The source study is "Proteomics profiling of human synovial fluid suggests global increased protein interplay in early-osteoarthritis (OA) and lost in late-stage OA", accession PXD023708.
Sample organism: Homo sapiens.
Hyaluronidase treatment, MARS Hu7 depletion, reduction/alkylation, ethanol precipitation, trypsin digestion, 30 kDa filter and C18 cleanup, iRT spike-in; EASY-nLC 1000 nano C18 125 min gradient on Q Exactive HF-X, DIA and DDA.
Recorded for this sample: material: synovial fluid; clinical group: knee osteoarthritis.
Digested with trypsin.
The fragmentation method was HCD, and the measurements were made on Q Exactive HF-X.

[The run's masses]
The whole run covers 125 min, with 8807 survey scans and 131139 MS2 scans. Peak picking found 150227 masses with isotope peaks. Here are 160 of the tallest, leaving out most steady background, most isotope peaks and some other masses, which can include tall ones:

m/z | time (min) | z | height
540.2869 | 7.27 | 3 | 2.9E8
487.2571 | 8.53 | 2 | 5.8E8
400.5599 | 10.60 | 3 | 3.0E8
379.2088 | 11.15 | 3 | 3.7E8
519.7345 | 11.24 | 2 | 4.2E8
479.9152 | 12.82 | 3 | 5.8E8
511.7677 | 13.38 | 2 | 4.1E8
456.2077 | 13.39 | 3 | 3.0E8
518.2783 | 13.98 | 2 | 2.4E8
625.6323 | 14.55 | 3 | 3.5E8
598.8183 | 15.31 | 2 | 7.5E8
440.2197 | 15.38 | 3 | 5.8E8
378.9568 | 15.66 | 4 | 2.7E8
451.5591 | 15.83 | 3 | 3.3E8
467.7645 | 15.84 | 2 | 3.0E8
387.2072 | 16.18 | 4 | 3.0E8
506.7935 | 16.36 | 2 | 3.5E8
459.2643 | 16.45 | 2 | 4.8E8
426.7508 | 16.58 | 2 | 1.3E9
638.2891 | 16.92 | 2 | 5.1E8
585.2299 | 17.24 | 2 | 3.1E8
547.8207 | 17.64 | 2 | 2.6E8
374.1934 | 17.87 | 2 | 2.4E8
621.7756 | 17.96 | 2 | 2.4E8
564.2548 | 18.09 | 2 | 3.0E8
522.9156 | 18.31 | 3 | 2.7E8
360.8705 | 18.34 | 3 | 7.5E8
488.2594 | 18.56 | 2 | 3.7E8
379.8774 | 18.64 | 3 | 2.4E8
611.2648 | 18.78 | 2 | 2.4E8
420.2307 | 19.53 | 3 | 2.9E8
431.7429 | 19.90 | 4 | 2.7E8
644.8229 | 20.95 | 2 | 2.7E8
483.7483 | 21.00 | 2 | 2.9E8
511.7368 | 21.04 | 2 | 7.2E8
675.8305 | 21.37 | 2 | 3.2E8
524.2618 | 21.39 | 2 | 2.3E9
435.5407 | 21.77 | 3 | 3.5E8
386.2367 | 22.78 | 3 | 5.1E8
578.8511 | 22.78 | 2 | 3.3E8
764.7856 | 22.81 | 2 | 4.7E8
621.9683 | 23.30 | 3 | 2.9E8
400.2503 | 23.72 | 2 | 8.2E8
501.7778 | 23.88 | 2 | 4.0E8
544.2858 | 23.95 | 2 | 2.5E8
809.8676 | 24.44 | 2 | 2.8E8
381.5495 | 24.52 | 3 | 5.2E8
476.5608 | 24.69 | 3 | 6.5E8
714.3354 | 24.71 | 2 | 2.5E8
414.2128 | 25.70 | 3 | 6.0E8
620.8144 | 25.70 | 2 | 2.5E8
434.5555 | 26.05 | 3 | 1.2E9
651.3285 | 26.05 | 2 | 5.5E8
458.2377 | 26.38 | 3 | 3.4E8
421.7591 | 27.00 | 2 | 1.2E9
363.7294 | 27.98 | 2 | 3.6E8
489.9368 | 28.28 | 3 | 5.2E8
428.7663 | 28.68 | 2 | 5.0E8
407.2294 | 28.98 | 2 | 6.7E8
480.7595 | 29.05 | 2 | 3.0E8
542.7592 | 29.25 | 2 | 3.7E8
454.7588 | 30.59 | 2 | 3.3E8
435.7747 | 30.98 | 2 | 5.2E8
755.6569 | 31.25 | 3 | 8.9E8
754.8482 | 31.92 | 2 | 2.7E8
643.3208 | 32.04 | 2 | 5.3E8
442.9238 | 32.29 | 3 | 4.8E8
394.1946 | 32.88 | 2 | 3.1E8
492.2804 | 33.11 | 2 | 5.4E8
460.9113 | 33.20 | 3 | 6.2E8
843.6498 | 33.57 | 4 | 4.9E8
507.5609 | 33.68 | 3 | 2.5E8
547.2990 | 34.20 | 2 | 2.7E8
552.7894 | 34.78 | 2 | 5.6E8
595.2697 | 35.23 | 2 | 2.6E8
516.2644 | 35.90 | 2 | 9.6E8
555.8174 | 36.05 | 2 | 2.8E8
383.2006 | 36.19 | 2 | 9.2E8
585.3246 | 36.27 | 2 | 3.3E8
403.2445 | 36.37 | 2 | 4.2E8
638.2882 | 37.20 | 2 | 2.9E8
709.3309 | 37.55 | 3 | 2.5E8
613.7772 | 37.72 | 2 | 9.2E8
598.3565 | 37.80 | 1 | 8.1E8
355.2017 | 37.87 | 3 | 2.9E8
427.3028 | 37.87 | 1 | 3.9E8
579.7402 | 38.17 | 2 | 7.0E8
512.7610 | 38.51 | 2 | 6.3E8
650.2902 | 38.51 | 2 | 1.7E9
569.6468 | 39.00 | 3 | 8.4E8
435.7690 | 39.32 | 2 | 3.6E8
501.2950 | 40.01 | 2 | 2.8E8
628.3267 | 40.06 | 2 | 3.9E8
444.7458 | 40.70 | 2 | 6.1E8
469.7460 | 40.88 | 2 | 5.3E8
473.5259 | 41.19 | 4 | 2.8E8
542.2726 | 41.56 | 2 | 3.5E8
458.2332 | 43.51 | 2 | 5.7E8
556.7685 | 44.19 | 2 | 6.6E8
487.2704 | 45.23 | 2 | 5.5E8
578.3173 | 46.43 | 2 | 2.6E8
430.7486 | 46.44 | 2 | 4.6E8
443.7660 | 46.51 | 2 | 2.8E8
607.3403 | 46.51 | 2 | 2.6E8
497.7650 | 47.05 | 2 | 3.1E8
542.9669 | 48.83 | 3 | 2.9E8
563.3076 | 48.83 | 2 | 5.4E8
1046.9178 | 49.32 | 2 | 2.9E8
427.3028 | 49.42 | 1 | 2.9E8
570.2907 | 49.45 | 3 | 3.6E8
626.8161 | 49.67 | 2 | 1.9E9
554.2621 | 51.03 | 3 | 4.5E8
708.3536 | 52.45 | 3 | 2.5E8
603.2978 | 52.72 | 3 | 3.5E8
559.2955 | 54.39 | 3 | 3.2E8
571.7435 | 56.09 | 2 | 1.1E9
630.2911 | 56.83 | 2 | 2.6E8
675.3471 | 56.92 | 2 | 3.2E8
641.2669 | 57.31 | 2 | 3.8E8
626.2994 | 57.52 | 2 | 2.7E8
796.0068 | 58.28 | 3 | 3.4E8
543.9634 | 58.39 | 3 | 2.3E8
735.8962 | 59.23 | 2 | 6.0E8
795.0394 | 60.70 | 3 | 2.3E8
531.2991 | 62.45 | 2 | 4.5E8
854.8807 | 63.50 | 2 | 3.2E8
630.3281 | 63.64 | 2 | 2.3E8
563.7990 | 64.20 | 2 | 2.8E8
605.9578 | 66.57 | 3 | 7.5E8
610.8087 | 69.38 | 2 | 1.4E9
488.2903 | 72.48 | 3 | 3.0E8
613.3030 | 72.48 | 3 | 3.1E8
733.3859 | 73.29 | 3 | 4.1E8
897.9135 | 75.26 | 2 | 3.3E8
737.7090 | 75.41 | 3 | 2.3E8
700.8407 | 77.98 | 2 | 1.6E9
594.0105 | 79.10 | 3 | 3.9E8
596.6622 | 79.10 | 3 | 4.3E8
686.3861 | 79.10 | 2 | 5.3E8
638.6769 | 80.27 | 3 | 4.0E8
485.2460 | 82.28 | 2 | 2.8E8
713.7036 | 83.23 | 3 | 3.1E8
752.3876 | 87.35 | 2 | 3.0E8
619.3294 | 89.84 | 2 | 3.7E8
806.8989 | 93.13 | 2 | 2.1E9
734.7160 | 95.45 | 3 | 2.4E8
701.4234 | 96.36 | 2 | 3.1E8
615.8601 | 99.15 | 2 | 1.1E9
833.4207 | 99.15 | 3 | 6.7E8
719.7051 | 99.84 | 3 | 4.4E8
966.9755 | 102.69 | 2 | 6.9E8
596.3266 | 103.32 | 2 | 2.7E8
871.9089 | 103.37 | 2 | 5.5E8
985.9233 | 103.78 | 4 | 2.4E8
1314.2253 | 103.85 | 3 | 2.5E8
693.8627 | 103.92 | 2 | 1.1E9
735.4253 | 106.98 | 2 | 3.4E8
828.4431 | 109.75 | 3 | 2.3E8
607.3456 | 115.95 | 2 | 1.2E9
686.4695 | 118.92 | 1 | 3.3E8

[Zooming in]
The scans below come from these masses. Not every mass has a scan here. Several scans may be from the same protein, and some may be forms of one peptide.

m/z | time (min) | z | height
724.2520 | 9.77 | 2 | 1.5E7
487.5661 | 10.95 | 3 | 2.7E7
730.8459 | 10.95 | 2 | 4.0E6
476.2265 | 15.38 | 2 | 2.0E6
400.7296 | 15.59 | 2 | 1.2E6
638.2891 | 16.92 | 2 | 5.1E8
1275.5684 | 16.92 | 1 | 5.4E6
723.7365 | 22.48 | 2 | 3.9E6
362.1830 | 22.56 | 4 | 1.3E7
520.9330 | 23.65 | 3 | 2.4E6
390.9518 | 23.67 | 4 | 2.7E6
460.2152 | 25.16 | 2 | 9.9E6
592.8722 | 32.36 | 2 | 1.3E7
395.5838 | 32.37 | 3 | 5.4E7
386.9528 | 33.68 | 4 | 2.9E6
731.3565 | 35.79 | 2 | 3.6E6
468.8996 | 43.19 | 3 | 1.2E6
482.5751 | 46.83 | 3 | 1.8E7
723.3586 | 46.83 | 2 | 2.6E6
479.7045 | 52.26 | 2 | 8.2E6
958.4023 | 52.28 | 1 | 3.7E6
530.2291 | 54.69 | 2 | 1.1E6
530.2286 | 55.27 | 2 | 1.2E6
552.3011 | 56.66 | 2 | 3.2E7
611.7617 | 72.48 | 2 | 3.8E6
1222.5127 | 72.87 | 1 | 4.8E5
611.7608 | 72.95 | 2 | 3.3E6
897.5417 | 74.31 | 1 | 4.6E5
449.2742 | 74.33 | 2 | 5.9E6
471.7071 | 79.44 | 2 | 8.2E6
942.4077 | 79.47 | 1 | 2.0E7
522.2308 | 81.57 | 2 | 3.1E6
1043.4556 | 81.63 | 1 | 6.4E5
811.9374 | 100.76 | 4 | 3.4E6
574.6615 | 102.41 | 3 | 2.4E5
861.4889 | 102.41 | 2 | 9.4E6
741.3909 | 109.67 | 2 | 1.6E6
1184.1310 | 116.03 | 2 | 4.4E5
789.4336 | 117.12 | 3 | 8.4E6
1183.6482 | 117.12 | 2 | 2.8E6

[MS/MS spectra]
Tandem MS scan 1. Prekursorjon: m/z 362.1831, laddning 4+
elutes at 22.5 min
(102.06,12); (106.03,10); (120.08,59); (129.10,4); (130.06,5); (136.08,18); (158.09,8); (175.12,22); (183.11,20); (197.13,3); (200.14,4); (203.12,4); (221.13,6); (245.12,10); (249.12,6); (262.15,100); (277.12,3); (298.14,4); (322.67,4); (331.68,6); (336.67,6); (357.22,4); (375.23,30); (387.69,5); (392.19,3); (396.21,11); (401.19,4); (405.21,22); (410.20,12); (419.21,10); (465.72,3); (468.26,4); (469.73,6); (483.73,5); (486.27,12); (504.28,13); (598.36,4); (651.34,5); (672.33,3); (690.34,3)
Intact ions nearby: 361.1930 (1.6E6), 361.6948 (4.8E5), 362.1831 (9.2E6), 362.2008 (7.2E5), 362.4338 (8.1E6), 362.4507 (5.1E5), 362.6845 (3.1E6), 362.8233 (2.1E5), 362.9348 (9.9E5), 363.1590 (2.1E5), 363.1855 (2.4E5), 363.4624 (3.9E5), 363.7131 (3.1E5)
Marked peaks: no ion series assigned
Sequences that fit: unidentified

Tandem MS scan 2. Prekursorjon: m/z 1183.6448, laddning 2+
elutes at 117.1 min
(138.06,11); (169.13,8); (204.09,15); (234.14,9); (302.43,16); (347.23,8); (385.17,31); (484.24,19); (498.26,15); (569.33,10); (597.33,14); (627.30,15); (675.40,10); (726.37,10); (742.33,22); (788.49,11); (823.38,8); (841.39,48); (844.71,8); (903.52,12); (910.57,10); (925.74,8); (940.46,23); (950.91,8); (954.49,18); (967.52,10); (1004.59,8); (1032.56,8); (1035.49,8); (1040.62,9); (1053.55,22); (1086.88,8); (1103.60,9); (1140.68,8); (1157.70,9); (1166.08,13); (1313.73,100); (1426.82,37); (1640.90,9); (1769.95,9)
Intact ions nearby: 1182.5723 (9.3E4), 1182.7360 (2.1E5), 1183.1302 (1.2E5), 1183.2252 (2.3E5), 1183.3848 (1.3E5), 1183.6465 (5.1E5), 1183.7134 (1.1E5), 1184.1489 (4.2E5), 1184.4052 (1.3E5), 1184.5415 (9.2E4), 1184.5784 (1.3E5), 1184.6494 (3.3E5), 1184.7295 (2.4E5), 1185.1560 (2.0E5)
Marked peaks: 1313.73 = y12, 841.39 = b8, 1426.82 = y13, 385.17 = int. PTAD, 940.46 = b9, 1053.55 = b10, 484.24 = b5, 498.26 = int. PTADL, 627.30 = int. PTADLE, 597.33 = b6, 903.52 = y8, 788.49 = y7, 569.33 = a6, 726.37 = b7, 675.40 = y6, 1103.60 = y10, 234.14 = y2, 1769.95 = y16, 1640.90 = y15, 1032.56 = y9, 169.13 = a2, 347.23 = y3, 823.38 = b8-H2O
Sequences that fit:
1) VPTADLEDVLPLAEDITNILSK 99%

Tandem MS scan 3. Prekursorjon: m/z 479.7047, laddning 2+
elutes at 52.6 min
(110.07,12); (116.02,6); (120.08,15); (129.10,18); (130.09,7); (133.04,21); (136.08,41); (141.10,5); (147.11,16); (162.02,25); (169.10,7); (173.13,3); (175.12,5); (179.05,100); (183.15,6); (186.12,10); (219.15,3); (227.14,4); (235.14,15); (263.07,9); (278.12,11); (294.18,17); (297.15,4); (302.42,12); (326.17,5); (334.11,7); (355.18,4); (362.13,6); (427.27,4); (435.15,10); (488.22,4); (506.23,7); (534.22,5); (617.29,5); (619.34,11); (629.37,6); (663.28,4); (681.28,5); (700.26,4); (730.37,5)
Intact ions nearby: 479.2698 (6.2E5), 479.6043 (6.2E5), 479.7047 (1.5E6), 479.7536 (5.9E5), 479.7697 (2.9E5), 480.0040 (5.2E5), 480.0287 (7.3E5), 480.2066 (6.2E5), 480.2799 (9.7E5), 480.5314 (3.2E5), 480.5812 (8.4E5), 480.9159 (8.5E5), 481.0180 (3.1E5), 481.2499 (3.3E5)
Marked peaks: 179.05 = y1, 133.04 = imm. C(cam), 120.08 = imm. F, 278.12 = y2, 435.15 = b4, 334.11 = int. AM(ox)D, 506.23 = a5, 362.13 = int. M(ox)DV, 534.22 = b5, 681.28 = b6, 617.29 = b6-CH4SO, 663.28 = b6-H2O
Sequences that fit:
1) TAM(ox)DVFVC(cam) 99%

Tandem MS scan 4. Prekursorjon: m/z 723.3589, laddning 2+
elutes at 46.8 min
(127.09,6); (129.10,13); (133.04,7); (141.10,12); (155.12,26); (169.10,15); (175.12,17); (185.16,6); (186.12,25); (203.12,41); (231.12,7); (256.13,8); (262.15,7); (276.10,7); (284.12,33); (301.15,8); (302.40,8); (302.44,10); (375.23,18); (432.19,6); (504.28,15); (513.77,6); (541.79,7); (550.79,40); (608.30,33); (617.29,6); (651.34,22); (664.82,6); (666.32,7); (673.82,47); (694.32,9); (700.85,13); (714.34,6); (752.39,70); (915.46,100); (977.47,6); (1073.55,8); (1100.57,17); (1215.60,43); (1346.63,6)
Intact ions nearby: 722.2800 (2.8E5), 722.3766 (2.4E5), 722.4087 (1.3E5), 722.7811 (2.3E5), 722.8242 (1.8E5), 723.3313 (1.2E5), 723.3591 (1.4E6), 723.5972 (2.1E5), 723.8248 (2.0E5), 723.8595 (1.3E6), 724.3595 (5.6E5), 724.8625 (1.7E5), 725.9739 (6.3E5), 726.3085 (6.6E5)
Marked peaks: 915.46 = y7, 752.39 = y6, 673.82 = y10^2+, 1215.60 = y9, 203.12 = a2, 550.79 = y8^2+, 608.30 = y9^2+, 651.34 = y5, 375.23 = y3, 1100.57 = y8, 175.12 = y1, 504.28 = y4, 694.32 = b5, 301.15 = int. DK(cam), 231.12 = b2, 262.15 = y2, 666.32 = a5, 664.82 = y10-H2O^2+, 1346.63 = y10, 432.19 = int. MDK(cam)
Sequences that fit:
1) VMDK(cam)YTFELSR 75%

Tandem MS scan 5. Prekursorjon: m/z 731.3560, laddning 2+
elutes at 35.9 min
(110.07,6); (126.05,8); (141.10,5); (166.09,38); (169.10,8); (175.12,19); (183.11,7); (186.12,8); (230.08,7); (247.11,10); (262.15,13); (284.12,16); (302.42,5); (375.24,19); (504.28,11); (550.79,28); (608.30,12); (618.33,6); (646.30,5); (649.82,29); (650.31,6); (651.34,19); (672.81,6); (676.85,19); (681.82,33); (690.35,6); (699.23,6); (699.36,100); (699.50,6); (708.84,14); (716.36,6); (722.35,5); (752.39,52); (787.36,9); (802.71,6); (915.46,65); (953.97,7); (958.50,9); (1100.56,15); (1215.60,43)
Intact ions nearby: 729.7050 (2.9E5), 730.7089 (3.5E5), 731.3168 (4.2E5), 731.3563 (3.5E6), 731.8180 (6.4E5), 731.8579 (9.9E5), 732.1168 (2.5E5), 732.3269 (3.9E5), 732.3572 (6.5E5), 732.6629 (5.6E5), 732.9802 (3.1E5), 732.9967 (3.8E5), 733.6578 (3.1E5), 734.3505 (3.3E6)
Marked peaks: 699.36 = precursor-CH4SO^2+, 915.46 = y7, 752.39 = y6, 1215.60 = y9, 681.82 = y10^2+, 649.82 = y10-CH4SO^2+, 550.79 = y8^2+, 175.12 = y1, 375.24 = y3, 651.34 = y5, 1100.56 = y8, 262.15 = y2, 608.30 = y9^2+, 504.28 = y4, 247.11 = b2, 183.11 = b2-CH4SO, 672.81 = y10-H2O^2+, 722.35 = precursor-H2O^2+
Sequences that fit:
1) VM(ox)DK(cam)YTFELSR 75%

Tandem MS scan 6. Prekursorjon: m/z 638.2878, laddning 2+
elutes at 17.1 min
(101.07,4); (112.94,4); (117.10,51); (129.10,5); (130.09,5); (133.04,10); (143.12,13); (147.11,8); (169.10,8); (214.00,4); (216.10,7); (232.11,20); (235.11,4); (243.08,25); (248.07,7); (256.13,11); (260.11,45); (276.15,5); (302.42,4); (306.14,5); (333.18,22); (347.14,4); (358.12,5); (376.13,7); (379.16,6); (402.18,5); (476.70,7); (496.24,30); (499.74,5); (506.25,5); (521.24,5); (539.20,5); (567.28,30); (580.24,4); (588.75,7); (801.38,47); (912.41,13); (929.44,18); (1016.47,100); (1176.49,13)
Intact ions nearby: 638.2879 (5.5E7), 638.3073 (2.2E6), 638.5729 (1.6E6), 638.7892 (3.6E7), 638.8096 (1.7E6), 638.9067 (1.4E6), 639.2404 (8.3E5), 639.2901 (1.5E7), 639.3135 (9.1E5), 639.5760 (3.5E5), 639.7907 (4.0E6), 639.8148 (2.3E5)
Marked peaks: 1016.47 = y9, 801.38 = y7, 260.11 = b2, 496.24 = y4, 567.28 = y5, 333.18 = y3, 232.11 = a2, 929.44 = y8, 912.41 = y8-NH3, 1176.49 = y10, 133.04 = imm. C(cam), 147.11 = y1, 376.13 = int. C(cam)SQ, 248.07 = int. C(cam)S, 216.10 = int. SQ, 588.75 = y10^2+, 379.16 = int. SQY, 358.12 = int. C(cam)SQ-H2O, 130.09 = y1-NH3, 129.10 = y1-H2O, 306.14 = int. YAA, 499.74 = y9-H2O^2+, 276.15 = y2, 580.24 = y10-NH3^2+, 347.14 = b3, 101.07 = imm. Q, 235.11 = int. YA
Sequences that fit:
1) VC(cam)SQYAAYGEK 99%

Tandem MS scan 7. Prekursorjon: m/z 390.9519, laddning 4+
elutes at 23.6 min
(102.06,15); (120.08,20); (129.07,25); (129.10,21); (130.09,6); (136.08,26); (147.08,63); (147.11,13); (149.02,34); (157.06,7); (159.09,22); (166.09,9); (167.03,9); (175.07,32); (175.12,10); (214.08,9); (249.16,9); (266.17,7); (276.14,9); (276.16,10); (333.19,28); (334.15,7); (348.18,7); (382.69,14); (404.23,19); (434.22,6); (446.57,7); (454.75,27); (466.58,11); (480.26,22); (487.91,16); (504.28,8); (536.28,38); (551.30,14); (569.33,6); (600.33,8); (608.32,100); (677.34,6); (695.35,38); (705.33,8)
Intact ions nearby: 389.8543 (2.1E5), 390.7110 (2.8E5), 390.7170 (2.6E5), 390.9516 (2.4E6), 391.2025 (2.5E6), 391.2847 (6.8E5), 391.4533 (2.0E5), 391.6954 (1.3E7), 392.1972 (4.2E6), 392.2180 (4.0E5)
Marked peaks: 536.28 = y8^2+, 454.75 = y7^2+, 136.08 = imm. Y, 120.08 = imm. F, 404.23 = y6^2+, 487.91 = y11^3+, 102.06 = imm. E, 175.12 = y1, 600.33 = y9^2+, 266.17 = y4^2+
Sequences that fit:
1) VM(ox)DKYTFELSRR 99%
Another precursor seems to contribute: SSGAFWK (2+, m/z 391.70): 147.11 = y1, 175.07 = b2, 333.19 = y2, 480.26 = y3, 551.30 = y4, 608.32 = y5, 695.35 = y6

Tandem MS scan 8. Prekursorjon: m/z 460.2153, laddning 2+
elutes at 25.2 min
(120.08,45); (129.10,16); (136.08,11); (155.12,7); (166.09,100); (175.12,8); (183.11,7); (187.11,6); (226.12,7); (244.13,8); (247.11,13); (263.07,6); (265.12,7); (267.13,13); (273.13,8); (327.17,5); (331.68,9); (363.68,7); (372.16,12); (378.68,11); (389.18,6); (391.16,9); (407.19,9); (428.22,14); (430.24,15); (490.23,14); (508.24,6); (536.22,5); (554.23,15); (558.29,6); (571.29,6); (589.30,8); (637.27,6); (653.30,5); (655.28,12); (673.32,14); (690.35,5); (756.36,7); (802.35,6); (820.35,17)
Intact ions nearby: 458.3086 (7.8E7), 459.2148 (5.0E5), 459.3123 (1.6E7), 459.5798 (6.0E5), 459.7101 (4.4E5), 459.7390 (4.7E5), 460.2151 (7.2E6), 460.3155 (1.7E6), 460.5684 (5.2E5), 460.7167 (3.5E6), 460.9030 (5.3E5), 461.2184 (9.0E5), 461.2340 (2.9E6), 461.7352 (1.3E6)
Marked peaks: 166.09 = y1, 120.08 = imm. F, 820.35 = y6, 554.23 = int. M(ox)DKY, 673.32 = y5, 428.22 = precursor-CH4SO^2+, 490.23 = b4, 247.11 = b2, 267.13 = y2, 136.08 = imm. Y, 391.16 = int. M(ox)DK, 407.19 = int. DKY, 589.30 = b5-CH4SO, 244.13 = int. DK, 265.12 = int. YT, 183.11 = b2-CH4SO, 756.36 = y6-CH4SO, 263.07 = int. M(ox)D, 558.29 = y4, 508.24 = int. DKYT, 802.35 = y6-H2O, 690.35 = b6-CH4SO, 653.30 = b5
Sequences that fit:
1) VM(ox)DKYTF 99%

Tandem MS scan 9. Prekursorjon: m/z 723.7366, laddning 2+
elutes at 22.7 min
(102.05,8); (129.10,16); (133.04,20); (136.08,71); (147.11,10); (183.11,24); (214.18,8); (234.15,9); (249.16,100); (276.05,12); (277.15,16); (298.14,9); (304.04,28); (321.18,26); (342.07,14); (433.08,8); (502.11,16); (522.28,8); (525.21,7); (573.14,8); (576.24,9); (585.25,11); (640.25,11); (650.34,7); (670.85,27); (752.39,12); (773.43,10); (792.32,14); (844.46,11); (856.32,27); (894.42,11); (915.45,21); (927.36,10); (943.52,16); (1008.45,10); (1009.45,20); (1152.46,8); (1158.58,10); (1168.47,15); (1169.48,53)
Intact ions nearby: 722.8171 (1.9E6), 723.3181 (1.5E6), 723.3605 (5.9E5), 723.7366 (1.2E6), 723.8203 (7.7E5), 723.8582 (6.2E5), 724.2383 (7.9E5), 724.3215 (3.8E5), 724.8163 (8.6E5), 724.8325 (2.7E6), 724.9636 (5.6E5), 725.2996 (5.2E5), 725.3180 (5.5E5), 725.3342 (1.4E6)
Marked peaks: 304.04 = b2, 856.32 = y7, 133.04 = imm. C(cam), 129.10 = y1-H2O, 502.11 = b4-H2O, 792.32 = y7-CH4SO, 276.05 = a2, 640.25 = y5, 147.11 = y1, 927.36 = y8, 576.24 = y5-CH4SO, 433.08 = b3, 102.05 = imm. E, 573.14 = b5-H2O, 525.21 = y4
Sequences that fit:
1) C(pyrocam)C(cam)ESASEDC(cam)M(ox)AK 90%

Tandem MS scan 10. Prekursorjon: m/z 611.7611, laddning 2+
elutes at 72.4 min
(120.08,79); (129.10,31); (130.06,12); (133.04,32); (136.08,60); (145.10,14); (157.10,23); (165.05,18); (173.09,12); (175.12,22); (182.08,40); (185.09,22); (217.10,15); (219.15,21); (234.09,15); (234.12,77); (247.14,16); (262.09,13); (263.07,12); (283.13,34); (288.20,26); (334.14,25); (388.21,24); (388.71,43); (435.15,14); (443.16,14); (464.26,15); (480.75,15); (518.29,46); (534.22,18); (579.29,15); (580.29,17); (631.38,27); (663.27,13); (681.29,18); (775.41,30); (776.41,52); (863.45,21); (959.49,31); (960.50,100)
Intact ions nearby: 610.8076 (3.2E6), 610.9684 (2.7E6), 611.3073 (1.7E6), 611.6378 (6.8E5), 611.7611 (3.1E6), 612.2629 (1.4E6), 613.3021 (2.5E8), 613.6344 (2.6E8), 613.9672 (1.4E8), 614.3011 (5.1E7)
Relative to scan 3, this peptide measures about 264.11 Da heavier. The peaks in common include scan 3's b4, b5 and b6. Shifted by that mass: scan 3's y1 to 443.16 (y3 here).
Marked peaks: 120.08 = imm. F, 136.08 = imm. Y, 182.08 = y1, 283.13 = y2, 133.04 = imm. C(cam), 681.29 = b6, 534.22 = b5, 435.15 = b4, 443.16 = y3, 145.10 = a2, 663.27 = b6-H2O, 173.09 = b2
Sequences that fit:
1) TAM(ox)DVFVC(cam)TY 99%

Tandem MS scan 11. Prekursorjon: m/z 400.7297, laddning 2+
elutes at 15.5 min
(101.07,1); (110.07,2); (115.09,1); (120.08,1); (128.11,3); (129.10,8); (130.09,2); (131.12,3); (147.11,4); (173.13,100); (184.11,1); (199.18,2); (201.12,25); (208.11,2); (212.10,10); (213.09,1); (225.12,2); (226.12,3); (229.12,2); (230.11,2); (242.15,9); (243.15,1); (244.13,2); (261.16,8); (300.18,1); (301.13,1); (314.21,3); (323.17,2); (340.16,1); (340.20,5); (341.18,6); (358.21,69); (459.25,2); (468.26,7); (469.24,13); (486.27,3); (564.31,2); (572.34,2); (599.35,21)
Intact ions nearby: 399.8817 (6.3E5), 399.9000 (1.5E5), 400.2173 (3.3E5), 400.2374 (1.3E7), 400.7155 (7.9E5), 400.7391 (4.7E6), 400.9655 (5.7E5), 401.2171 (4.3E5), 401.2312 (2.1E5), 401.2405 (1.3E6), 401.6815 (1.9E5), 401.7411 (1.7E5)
Marked peaks: 358.21 = y3, 201.12 = a2, 261.16 = y2, 129.10 = y1-H2O, 341.18 = y3-NH3, 340.20 = y3-H2O, 147.11 = y1, 314.21 = a3, 244.13 = y2-NH3, 130.09 = y1-NH3, 572.34 = y5, 459.25 = y4, 229.12 = b2
Sequences that fit:
1) VELTPNK 30%
2) VELPTNK 15%
The peaks leave doubt about the order of one residue pair.

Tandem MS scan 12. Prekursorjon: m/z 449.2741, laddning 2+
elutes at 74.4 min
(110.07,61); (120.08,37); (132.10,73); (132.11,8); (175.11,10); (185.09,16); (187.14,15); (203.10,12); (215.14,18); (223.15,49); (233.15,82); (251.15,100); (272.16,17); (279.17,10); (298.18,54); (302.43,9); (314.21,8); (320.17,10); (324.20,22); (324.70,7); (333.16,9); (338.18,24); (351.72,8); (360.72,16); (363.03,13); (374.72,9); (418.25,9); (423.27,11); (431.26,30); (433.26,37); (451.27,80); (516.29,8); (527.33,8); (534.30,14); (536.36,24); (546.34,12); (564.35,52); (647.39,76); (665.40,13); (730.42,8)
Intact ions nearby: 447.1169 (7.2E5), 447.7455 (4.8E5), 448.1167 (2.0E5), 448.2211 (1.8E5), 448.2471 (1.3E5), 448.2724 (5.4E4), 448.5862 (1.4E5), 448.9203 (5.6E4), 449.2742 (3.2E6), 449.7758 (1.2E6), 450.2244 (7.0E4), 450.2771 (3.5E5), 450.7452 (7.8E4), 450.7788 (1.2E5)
Marked peaks: 251.15 = b2, 233.15 = y2, 451.27 = b4, 132.10 = y1, 110.07 = imm. H, 564.35 = b5, 223.15 = a2, 433.26 = b4-H2O, 338.18 = b3, 536.36 = a5, 324.20 = b6-H2O^2+, 215.14 = y2-H2O, 185.09 = int. TT-H2O, 665.40 = b6, 203.10 = int. TT, 546.34 = b5-H2O, 423.27 = a4, 320.17 = b3-H2O, 175.11 = int. TT-CO, 374.72 = b7-H2O^2+, 314.21 = int. LSL
Sequences that fit:
1) HLSLLTTL 99%

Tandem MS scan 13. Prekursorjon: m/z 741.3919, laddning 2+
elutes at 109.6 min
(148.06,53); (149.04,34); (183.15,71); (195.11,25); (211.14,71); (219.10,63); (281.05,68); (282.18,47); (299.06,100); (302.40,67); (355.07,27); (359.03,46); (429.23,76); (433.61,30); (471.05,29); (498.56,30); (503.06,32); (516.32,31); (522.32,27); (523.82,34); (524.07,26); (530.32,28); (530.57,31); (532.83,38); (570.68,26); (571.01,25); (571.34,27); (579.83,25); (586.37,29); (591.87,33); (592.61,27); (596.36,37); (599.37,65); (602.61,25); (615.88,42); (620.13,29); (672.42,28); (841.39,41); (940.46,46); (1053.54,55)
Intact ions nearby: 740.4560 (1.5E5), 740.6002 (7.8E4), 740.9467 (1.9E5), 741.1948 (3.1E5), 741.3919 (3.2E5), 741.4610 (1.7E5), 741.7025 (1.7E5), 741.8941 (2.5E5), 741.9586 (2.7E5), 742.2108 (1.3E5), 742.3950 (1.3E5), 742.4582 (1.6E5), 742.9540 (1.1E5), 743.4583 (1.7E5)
Against scan 2, this peptide measures about 884.51 Da lighter. The peaks in common include that scan's b8, b9 and b10. Shifted by that mass: that scan's y9 to 148.06 (y1 here), y10 to 219.10 (y2 here), y12 to 429.23 (y4 here).
Marked peaks: 429.23 = y4, 219.10 = y2, 1053.54 = b10, 148.06 = y1, 282.18 = int. PLA, 940.46 = b9, 841.39 = b8
Sequences that fit:
1) VPTADLEDVLPLAE 90%

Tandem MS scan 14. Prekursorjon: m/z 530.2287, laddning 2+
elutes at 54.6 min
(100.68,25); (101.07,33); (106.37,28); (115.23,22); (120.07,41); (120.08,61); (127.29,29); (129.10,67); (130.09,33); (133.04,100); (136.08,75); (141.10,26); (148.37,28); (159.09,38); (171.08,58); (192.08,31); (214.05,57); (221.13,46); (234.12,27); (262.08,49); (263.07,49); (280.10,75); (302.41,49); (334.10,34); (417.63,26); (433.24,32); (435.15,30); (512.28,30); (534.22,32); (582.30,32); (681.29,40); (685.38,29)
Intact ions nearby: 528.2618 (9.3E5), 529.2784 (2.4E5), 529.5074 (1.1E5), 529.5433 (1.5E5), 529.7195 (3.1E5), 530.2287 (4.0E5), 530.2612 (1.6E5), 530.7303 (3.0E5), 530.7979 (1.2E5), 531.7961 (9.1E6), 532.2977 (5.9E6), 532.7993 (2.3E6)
Compared with scan 3, this peptide measures about 101.05 Da heavier. Recurring here: scan 3's b4, b5 and b6. Shifted by that mass: scan 3's y1 to 280.10 (y2 here).
Marked peaks: 133.04 = imm. C(cam), 280.10 = y2, 120.08 = imm. F, 262.08 = y2-H2O, 120.07 = y1, 681.29 = b6, 334.10 = int. AM(ox)D, 534.22 = b5, 435.15 = b4
Sequences that fit:
1) TAM(ox)DVFVC(cam)T 99%

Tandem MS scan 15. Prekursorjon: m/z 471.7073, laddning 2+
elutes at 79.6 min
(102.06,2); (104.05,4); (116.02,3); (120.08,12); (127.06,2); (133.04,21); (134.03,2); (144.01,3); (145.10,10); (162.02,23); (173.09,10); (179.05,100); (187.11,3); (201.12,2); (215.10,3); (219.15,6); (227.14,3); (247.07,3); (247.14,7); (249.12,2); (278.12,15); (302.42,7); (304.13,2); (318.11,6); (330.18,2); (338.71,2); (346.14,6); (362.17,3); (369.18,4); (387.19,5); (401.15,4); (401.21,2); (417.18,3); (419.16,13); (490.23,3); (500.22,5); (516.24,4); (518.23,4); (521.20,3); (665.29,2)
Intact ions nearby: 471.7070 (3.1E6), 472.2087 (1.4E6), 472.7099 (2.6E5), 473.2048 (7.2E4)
Compared with scan 3, the neutral mass is about 15.99 Da lighter. Shared peaks include scan 3's y1 and y2. Moved by the same mass: scan 3's b4 to 419.16, b5 to 518.23, b6 to 665.29.
Marked peaks: 179.05 = y1, 133.04 = imm. C(cam), 278.12 = y2, 419.16 = b4, 120.08 = imm. F, 145.10 = a2, 173.09 = b2, 247.14 = int. VF, 318.11 = int. AMD, 219.15 = int. VF-CO, 346.14 = int. MDV, 500.22 = b5-H2O, 518.23 = b5, 104.05 = imm. M, 401.15 = b4-H2O, 362.17 = int. DVF, 247.07 = int. MD, 187.11 = int. DV-CO, 215.10 = int. DV, 417.18 = int. AMDV, 490.23 = a5, 304.13 = b3, 665.29 = b6
Sequences that fit:
1) TAMDVFVC(cam) 99%

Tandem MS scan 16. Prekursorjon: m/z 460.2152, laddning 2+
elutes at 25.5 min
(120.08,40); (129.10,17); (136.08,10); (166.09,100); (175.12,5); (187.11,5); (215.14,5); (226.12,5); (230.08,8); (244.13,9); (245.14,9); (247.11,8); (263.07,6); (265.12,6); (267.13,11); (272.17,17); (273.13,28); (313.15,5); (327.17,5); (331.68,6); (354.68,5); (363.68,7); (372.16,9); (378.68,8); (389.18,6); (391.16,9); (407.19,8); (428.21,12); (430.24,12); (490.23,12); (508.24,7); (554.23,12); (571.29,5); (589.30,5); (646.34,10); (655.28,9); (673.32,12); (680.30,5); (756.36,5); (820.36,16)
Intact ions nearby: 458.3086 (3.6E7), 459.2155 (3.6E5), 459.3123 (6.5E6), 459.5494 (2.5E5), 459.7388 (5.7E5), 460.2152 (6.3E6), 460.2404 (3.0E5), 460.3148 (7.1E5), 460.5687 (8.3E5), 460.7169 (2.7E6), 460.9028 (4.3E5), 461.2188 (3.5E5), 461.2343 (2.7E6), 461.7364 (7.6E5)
Same precursor as scan 8 and at about the same time. Shared peaks include that scan's b2, y1, y2, y5 and y6.
Marked peaks: 166.09 = y1, 120.08 = imm. F, 820.36 = y6, 428.21 = precursor-CH4SO^2+, 673.32 = y5, 554.23 = int. M(ox)DKY, 267.13 = y2, 136.08 = imm. Y, 244.13 = int. DK, 391.16 = int. M(ox)DK, 407.19 = int. DKY, 247.11 = b2, 508.24 = int. DKYT, 265.12 = int. YT, 263.07 = int. M(ox)D, 589.30 = b5-CH4SO
Sequences that fit:
1) VM(ox)DKYTF 99%

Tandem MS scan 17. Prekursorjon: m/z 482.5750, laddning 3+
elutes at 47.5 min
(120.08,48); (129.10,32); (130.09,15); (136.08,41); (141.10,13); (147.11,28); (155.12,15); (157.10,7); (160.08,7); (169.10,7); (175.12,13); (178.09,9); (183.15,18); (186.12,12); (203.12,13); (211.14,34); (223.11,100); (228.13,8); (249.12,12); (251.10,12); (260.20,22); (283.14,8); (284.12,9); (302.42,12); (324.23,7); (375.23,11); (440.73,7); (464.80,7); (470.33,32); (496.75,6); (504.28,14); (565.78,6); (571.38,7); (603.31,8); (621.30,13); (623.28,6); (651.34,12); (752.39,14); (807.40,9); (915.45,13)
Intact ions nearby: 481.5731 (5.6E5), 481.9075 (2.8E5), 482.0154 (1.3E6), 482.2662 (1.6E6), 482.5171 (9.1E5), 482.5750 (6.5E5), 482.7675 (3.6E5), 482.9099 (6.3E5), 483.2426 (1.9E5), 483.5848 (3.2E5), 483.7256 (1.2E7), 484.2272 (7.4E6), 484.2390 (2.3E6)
Marked peaks: 120.08 = imm. F, 136.08 = imm. Y, 129.10 = a1, 752.39 = y6, 504.28 = y4, 175.12 = y1, 915.45 = y7, 651.34 = y5, 375.23 = y3, 157.10 = b1
Sequences that fit:
1) (cam)-VMDKYTFELSR 40%
2) VMDK(cam)YTFELSR 30%
These differ only in where the modification sits.

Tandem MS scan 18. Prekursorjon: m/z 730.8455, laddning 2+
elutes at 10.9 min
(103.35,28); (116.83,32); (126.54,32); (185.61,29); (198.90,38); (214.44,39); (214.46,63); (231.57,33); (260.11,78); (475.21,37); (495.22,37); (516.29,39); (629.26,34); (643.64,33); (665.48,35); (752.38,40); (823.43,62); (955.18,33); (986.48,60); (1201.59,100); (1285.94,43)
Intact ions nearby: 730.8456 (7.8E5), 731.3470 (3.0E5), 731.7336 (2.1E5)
Marked peaks: 1201.59 = y10, 260.11 = b2, 823.43 = y7, 986.48 = y8, 752.38 = y6, 475.21 = b4
Sequences that fit:
1) VC(cam)SQYAAYGEK(cam)K 35%

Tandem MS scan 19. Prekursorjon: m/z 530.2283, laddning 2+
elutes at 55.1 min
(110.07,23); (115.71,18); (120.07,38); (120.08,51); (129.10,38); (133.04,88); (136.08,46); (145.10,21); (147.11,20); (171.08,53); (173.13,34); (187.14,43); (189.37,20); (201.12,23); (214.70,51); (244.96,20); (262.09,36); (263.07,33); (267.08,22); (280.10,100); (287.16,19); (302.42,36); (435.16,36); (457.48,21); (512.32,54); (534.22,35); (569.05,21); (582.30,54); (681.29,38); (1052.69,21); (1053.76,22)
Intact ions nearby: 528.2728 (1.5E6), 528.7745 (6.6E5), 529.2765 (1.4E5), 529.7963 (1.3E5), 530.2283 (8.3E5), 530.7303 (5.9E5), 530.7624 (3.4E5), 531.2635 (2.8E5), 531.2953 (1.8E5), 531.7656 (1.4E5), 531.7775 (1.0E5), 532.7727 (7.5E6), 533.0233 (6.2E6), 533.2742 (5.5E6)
Same precursor as scan 14. The peaks in common include scan 14's b4, b5, b6, y1 and y2.
Marked peaks: 280.10 = y2, 133.04 = imm. C(cam), 120.08 = imm. F, 120.07 = y1, 681.29 = b6, 262.09 = y2-H2O, 435.16 = b4, 534.22 = b5, 145.10 = a2
Sequences that fit:
1) TAM(ox)DVFVC(cam)T 99%

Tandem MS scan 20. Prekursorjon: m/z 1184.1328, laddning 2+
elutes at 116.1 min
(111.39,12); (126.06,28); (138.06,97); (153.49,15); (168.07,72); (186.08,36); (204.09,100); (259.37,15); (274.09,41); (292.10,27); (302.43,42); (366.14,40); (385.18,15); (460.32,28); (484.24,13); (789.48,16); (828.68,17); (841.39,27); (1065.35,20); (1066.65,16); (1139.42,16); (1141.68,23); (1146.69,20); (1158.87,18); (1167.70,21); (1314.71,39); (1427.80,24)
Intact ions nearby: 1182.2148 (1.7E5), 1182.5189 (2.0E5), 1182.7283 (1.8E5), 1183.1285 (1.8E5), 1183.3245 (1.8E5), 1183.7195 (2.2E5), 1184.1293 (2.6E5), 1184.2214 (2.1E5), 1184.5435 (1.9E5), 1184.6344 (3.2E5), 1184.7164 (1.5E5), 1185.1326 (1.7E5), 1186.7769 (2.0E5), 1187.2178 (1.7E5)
Relative to scan 2, this peptide measures about 0.98 Da heavier. The peaks in common include that scan's b5 and b8. Shifted by that mass: that scan's y7 to 789.48, y12 to 1314.71, y13 to 1427.80.
Marked peaks: 1314.71 = y12, 460.32 = y4, 841.39 = b8, 1427.80 = y13, 789.48 = y7, 484.24 = b5
Sequences that fit:
1) VPTADLEDVLPLAEDITN(deam)ILSK 90%

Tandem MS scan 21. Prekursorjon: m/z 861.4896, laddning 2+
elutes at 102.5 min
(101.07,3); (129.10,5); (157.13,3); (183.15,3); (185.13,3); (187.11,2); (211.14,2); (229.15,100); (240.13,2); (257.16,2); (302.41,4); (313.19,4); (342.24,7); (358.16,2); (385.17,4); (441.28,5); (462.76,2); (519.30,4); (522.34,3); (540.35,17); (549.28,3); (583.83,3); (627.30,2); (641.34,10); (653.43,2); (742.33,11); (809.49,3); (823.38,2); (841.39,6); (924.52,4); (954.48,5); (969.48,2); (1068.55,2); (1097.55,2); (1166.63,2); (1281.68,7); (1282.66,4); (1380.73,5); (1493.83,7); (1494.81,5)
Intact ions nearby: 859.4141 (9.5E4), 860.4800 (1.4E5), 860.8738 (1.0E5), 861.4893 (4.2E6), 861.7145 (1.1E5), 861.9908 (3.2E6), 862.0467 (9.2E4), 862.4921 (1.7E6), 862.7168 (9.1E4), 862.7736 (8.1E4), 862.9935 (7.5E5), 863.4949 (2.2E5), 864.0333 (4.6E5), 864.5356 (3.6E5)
Marked peaks: 229.15 = y2, 540.35 = b5, 641.34 = b12^2+, 1493.83 = b14, 1281.68 = b12, 342.24 = y3, 441.28 = b4, 1380.73 = b13, 924.52 = b9, 519.30 = b10^2+, 385.17 = int. PTAD, 313.19 = b3, 809.49 = b8, 522.34 = b5-H2O, 157.13 = a2, 185.13 = b2, 101.07 = imm. Q, 583.83 = b11^2+, 627.30 = int. PTADLE, 257.16 = int. QK, 1166.63 = b11, 211.14 = y2-H2O, 358.16 = int. DLE, 462.76 = b9^2+
Sequences that fit:
1) LAQKVPTADLEDVLPL 99%

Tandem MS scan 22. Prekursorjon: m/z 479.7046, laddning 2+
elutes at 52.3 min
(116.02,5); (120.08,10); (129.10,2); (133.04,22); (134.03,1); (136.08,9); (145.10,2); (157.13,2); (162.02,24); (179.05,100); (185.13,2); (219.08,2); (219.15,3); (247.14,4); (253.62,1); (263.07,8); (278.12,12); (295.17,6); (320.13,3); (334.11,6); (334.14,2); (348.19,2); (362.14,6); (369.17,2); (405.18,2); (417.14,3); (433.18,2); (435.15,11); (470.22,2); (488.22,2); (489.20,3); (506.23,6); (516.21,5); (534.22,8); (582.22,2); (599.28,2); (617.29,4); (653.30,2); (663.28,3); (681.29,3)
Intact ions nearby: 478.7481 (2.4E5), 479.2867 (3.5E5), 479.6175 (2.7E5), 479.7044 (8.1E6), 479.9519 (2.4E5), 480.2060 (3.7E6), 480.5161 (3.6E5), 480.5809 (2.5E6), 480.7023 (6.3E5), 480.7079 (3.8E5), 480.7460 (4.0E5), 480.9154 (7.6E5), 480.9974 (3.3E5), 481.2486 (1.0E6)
Same precursor as scan 3 and at about the same time. Shared peaks include that scan's b4, b5, b6, y1 and y2.
Marked peaks: 179.05 = y1, 133.04 = imm. C(cam), 278.12 = y2, 435.15 = b4, 120.08 = imm. F, 263.07 = int. M(ox)D, 534.22 = b5, 362.14 = int. M(ox)DV, 506.23 = a5, 334.11 = int. AM(ox)D, 516.21 = b5-H2O, 247.14 = int. VF, 617.29 = b6-CH4SO, 681.29 = b6, 663.28 = b6-H2O, 219.15 = int. VF-CO, 417.14 = b4-H2O, 320.13 = b3, 219.08 = int. AM(ox), 470.22 = b5-CH4SO, 653.30 = a6, 145.10 = a2, 433.18 = int. AM(ox)DV
Sequences that fit:
1) TAM(ox)DVFVC(cam) 99%

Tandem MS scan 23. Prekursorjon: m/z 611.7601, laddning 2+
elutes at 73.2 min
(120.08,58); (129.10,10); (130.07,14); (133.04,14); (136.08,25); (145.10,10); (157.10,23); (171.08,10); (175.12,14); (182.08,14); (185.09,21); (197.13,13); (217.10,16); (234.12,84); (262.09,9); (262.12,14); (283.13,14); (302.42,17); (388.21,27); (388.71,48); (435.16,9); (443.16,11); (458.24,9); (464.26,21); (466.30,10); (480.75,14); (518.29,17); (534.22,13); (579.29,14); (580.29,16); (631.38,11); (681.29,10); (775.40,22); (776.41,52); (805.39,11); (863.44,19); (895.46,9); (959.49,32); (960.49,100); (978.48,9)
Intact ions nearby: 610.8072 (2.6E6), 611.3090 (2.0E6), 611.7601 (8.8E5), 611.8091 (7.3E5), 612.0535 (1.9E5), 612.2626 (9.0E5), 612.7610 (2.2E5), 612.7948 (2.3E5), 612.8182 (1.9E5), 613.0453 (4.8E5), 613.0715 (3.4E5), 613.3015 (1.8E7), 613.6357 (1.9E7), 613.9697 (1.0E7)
Same precursor as scan 10. Recurring here: that scan's b4, b5, b6, y1, y2 and y3.
Marked peaks: 120.08 = imm. F, 136.08 = imm. Y, 182.08 = y1, 133.04 = imm. C(cam), 283.13 = y2, 534.22 = b5, 443.16 = y3, 145.10 = a2, 681.29 = b6, 435.16 = b4
Sequences that fit:
1) TAM(ox)DVFVC(cam)TY 95%

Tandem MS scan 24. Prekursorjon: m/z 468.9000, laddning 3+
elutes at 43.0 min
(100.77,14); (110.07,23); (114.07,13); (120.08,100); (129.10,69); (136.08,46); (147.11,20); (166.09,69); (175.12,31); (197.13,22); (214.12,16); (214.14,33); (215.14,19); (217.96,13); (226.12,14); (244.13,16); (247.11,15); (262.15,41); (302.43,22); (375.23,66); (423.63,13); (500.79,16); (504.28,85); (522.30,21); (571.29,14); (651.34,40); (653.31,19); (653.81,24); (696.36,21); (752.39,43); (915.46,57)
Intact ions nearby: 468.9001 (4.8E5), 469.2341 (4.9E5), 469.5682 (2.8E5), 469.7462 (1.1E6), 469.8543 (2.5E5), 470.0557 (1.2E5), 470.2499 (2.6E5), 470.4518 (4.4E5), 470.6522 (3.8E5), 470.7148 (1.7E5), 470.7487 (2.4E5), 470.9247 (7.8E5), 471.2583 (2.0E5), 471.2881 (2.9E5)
Compared with scan 8, the neutral mass is about 485.26 Da heavier. Recurring here: scan 8's b2 and b5. Moved by the same mass: that scan's y1 to 651.34 (y5 here), y2 to 752.39 (y6 here).
Marked peaks: 120.08 = imm. F, 504.28 = y4, 375.23 = y3, 915.46 = y7, 136.08 = imm. Y, 752.39 = y6, 262.15 = y2, 651.34 = y5, 175.12 = y1, 653.31 = b5, 244.13 = y4-NH3^2+, 247.11 = b2
Sequences that fit:
1) VM(ox)DKYTFELSR 99%

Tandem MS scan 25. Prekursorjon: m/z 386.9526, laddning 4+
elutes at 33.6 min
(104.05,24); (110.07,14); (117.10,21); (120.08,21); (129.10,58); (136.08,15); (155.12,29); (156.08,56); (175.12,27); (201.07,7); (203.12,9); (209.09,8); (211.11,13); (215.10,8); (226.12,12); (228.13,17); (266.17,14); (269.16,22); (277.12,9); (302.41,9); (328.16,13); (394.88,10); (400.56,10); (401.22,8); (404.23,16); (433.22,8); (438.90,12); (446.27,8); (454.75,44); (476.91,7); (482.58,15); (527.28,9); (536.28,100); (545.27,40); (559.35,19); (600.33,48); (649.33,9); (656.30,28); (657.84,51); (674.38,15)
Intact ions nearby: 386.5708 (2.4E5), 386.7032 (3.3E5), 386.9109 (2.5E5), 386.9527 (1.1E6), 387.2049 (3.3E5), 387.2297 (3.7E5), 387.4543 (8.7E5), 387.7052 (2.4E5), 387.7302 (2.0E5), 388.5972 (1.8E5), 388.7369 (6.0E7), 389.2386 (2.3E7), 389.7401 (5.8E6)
Relative to scan 7, the neutral mass is about 16.00 Da lighter. Shared peaks include that scan's y1, y4^2+, y6^2+, y7^2+, y8^2+ and y9^2+. Moved by the same mass, divided by the ion's charge: scan 7's y11^3+ to 482.58.
Marked peaks: 536.28 = y8^2+, 657.84 = y10^2+, 600.33 = y9^2+, 454.75 = y7^2+, 175.12 = y1, 104.05 = imm. M, 120.08 = imm. F, 404.23 = y6^2+, 482.58 = y11^3+, 136.08 = imm. Y, 266.17 = y4^2+, 438.90 = y10^3+, 400.56 = y9^3+, 203.12 = a2, 527.28 = y8-H2O^2+, 649.33 = y10-NH3^2+, 277.12 = int. FE, 401.22 = y3-NH3
Sequences that fit:
1) VMDKYTFELSRR 99%

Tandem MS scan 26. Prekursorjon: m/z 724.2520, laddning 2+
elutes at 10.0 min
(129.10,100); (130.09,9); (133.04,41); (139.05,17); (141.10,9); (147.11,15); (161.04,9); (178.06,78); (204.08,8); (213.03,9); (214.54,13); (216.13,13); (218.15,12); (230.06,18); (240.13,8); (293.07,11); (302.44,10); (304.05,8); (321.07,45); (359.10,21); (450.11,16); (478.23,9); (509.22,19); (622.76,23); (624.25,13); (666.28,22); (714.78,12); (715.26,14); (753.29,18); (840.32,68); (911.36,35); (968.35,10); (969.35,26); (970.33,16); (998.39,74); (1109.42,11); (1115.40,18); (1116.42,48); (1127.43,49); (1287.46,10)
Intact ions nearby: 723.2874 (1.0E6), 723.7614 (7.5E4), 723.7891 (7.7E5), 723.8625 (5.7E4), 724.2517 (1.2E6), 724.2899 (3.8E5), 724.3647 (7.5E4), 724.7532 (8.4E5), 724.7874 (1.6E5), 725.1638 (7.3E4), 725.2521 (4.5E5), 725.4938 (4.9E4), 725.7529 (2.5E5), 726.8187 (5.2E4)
Marked peaks: 129.10 = y1-H2O, 998.39 = y9, 840.32 = y7, 1127.43 = y10, 321.07 = b2, 133.04 = a1, 911.36 = y8, 509.22 = y4, 753.29 = y6, 450.11 = b3, 147.11 = y1, 624.25 = y5, 218.15 = y2, 293.07 = a2, 1109.42 = y10-H2O, 1287.46 = y11, 130.09 = y1-NH3
Sequences that fit:
1) C(cam)C(cam)ESASEDC(cam)MAK 99%

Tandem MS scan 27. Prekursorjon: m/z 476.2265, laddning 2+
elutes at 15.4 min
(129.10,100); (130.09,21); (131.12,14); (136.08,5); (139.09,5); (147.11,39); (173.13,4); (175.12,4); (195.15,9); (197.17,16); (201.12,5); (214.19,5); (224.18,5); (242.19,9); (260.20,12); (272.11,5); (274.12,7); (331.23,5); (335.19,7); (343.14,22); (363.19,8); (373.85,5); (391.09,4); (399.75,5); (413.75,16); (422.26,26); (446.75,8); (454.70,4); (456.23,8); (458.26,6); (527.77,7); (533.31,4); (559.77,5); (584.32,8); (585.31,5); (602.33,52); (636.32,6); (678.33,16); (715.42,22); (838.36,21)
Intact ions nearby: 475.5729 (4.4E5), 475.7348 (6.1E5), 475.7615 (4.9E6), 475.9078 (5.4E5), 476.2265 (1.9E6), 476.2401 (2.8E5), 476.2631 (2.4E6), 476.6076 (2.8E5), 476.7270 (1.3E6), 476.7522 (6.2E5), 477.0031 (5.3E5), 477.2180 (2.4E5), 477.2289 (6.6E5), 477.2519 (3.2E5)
Marked peaks: 129.10 = y1-H2O, 147.11 = y1, 838.36 = y7, 130.09 = y1-NH3, 678.33 = y6, 274.12 = b2, 335.19 = y3, 391.09 = int. C(cam)DN(deam)
Sequences that fit:
1) LC(cam)DN(deam)LSTK 95%

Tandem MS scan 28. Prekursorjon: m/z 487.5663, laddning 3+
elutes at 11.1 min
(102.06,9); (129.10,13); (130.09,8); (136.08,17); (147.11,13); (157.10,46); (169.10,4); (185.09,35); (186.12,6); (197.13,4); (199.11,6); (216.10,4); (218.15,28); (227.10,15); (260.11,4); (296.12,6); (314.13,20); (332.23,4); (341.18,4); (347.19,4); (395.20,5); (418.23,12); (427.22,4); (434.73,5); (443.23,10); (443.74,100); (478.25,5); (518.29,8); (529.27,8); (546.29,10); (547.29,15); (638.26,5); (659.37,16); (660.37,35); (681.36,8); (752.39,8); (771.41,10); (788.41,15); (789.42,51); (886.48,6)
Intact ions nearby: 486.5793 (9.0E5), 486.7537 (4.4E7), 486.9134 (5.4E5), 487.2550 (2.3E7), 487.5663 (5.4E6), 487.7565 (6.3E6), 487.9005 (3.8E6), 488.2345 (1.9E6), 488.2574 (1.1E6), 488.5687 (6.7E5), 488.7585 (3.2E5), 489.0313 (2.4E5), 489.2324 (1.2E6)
Marked peaks: 136.08 = imm. Y, 147.11 = y1, 129.10 = y1-H2O, 102.06 = imm. E, 518.29 = y4, 752.39 = y6, 681.36 = y5, 130.09 = y1-NH3, 638.26 = b5, 260.11 = b2, 341.18 = y5^2+, 332.23 = y2
Sequences that fit:
1) VC(cam)SQYAAYGEK(cam)K 40%

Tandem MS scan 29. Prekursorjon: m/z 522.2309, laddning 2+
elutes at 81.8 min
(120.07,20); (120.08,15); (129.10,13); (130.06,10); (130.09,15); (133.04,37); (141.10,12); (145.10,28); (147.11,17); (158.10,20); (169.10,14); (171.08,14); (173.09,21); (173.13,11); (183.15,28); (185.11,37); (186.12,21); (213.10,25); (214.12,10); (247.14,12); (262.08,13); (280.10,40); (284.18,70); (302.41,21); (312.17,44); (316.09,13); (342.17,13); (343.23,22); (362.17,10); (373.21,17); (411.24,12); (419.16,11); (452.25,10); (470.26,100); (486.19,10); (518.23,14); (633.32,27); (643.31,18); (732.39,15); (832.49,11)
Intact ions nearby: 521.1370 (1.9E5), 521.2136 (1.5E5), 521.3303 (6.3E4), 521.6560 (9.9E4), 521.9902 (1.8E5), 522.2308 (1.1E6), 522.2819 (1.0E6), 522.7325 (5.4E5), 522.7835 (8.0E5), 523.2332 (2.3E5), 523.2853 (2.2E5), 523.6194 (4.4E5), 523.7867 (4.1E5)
Compared with scan 19, this peptide measures about 15.99 Da lighter. The peaks in common include scan 19's y1 and y2. Shifted by that mass: that scan's b4 to 419.16, b5 to 518.23.
Marked peaks: 280.10 = y2, 133.04 = imm. C(cam), 145.10 = a2, 173.09 = b2, 120.07 = y1, 120.08 = imm. F, 518.23 = b5, 262.08 = y2-H2O, 419.16 = b4
Sequences that fit:
1) TAMDVFVC(cam)T 99%

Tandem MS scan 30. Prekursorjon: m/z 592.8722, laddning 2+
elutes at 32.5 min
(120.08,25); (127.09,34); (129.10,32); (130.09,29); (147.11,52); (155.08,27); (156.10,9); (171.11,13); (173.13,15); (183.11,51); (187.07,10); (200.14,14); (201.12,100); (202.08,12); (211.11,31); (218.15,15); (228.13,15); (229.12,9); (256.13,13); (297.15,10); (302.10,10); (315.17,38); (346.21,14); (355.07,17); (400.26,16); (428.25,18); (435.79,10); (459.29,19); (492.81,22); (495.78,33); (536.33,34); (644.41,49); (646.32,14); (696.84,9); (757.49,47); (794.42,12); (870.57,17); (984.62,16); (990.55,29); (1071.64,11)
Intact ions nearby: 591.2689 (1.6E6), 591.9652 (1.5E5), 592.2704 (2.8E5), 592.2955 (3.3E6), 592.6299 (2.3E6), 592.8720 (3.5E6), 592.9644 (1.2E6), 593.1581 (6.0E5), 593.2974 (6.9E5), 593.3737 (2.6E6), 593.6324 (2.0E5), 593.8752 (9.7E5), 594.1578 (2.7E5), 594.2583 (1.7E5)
Marked peaks: 201.12 = b2, 147.11 = y1, 183.11 = b2-H2O, 644.41 = y5, 757.49 = y6, 315.17 = b3, 536.33 = y9^2+, 129.10 = y1-H2O, 130.09 = y1-NH3, 492.81 = y8^2+, 459.29 = y4, 428.25 = b4, 870.57 = y7, 400.26 = a4, 984.62 = y8, 228.13 = int. NL, 173.13 = a2, 200.14 = int. NL-CO, 346.21 = y3, 202.08 = int. SN, 1071.64 = y9, 297.15 = b3-H2O, 435.79 = y7^2+
Sequences that fit:
1) LSNLIK(cam)LAQK 90%

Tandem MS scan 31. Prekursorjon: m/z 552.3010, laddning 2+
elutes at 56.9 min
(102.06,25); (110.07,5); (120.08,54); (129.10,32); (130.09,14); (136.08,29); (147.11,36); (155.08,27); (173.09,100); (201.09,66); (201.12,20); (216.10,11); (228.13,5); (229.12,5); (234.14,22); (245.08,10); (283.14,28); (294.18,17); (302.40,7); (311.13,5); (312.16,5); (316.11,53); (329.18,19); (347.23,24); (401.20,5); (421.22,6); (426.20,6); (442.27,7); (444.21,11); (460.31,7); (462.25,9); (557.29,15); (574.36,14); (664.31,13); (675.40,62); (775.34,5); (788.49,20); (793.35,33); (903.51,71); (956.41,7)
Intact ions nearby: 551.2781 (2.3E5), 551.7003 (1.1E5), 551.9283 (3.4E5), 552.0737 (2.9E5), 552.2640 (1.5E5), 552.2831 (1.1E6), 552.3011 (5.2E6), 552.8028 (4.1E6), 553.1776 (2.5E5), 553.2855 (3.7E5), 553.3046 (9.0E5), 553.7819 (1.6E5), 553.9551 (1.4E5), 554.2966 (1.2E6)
Compared with scan 2, this peptide measures about 1262.69 Da lighter. Shared peaks include that scan's y2, y3, y6, y7 and y8.
Marked peaks: 173.09 = a2, 903.51 = y8, 201.09 = b2, 675.40 = y6, 316.11 = b3, 147.11 = y1, 129.10 = y1-H2O, 102.06 = imm. E, 347.23 = y3, 234.14 = y2, 201.12 = int. LS, 788.49 = y7, 329.18 = int. ITN, 130.09 = y1-NH3, 574.36 = y5, 216.10 = int. TN, 444.21 = int. DITN, 245.08 = int. ED, 442.27 = int. ITNI, 460.31 = y4, 228.13 = int. NI, 229.12 = int. DI
Sequences that fit:
1) AEDITNILSK 99%

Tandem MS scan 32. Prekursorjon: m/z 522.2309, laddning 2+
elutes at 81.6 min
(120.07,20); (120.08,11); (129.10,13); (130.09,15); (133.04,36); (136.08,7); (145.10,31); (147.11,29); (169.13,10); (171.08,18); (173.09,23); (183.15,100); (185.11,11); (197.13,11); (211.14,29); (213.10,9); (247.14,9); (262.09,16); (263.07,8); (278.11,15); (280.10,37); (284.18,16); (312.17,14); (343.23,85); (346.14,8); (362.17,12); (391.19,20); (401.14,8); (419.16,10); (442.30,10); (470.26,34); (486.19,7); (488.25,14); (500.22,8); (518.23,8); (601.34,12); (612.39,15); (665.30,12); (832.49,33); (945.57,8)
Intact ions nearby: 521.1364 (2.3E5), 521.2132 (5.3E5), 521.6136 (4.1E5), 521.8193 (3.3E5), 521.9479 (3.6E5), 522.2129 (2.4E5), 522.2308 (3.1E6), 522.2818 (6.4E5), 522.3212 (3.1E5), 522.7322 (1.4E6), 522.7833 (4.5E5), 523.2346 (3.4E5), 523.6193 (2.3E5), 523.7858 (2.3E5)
The same precursor as scan 29 and at about the same time. The peaks in common include scan 29's b2, b4, b5, y1 and y2.
Marked peaks: 280.10 = y2, 133.04 = imm. C(cam), 145.10 = a2, 173.09 = b2, 120.07 = y1, 262.09 = y2-H2O, 665.30 = b6, 362.17 = int. DVF, 120.08 = imm. F, 419.16 = b4, 346.14 = int. MDV, 518.23 = b5, 500.22 = b5-H2O
Sequences that fit:
1) TAMDVFVC(cam)T 99%

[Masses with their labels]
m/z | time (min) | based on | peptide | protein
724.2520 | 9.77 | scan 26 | C(cam)C(cam)ESASEDC(cam)MAK | GC
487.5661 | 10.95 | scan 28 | VC(cam)SQYAAYGEK(cam)K (only a guess) | GC, if the peptide is right
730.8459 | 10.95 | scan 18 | VC(cam)SQYAAYGEK(cam)K (only a guess) | GC, if the peptide is right
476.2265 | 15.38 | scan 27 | LC(cam)DN(deam)LSTK | GC
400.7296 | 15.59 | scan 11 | VELTPNK (only a guess) | -
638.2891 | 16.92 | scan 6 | VC(cam)SQYAAYGEK | GC
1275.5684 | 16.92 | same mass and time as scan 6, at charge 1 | VC(cam)SQYAAYGEK | GC
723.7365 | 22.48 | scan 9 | C(pyrocam)C(cam)ESASEDC(cam)M(ox)AK | GC
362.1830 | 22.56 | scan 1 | no label | -
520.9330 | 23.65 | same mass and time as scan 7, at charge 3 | VM(ox)DKYTFELSRR | GC
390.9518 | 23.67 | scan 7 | VM(ox)DKYTFELSRR | GC
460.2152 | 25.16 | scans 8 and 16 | VM(ox)DKYTF | GC
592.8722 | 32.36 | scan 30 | LSNLIK(cam)LAQK | GC
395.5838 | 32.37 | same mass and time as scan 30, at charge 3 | LSNLIK(cam)LAQK | GC
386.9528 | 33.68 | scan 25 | VMDKYTFELSRR | GC
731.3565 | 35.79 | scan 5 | VM(ox)DK(cam)YTFELSR (uncertain) | GC, if the peptide is right
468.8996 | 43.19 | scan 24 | VM(ox)DKYTFELSR | GC
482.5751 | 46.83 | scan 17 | (cam)-VMDKYTFELSR (only a guess) | GC, if the peptide is right
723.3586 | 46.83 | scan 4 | VMDK(cam)YTFELSR (uncertain) | GC, if the peptide is right
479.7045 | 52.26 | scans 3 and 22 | TAM(ox)DVFVC(cam) | GC
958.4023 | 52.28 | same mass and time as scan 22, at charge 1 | TAM(ox)DVFVC(cam) | GC
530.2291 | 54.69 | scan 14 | TAM(ox)DVFVC(cam)T | GC
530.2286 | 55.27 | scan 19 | TAM(ox)DVFVC(cam)T | GC
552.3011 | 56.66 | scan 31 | AEDITNILSK | GC
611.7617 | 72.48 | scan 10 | TAM(ox)DVFVC(cam)TY | GC
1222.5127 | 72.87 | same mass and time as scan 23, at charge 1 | TAM(ox)DVFVC(cam)TY | GC
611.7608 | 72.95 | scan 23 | TAM(ox)DVFVC(cam)TY | GC
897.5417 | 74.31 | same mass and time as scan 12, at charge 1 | HLSLLTTL | GC
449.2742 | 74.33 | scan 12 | HLSLLTTL | GC
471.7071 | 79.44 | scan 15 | TAMDVFVC(cam) | GC
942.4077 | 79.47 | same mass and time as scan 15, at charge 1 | TAMDVFVC(cam) | GC
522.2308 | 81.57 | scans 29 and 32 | TAMDVFVC(cam)T | GC
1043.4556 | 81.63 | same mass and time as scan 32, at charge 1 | TAMDVFVC(cam)T | GC
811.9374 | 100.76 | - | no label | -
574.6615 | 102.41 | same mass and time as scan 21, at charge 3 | LAQKVPTADLEDVLPL | GC
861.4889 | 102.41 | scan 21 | LAQKVPTADLEDVLPL | GC
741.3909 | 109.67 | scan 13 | VPTADLEDVLPLAE | GC
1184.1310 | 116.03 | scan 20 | VPTADLEDVLPLAEDITN(deam)ILSK | GC
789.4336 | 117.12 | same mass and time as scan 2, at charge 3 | VPTADLEDVLPLAEDITNILSK | GC
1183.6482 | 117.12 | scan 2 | VPTADLEDVLPLAEDITNILSK | GC

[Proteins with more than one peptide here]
- Scans 2, 3, 6, 7, 8, 9, 10, 12, 13, 14, 15, 16, 19, 20, 21, 22, 23, 24, 25, 26, 27, 29, 30, 31 and 32: 15 peptides of Vitamin D-binding protein (GC, P02774). These scans cover residues 208-215, 219-229, 233-276, 285-292, 304-313 and 342-353 of its 474 residues. Scans 4, 5, 17, 18 and 28 may belong here too.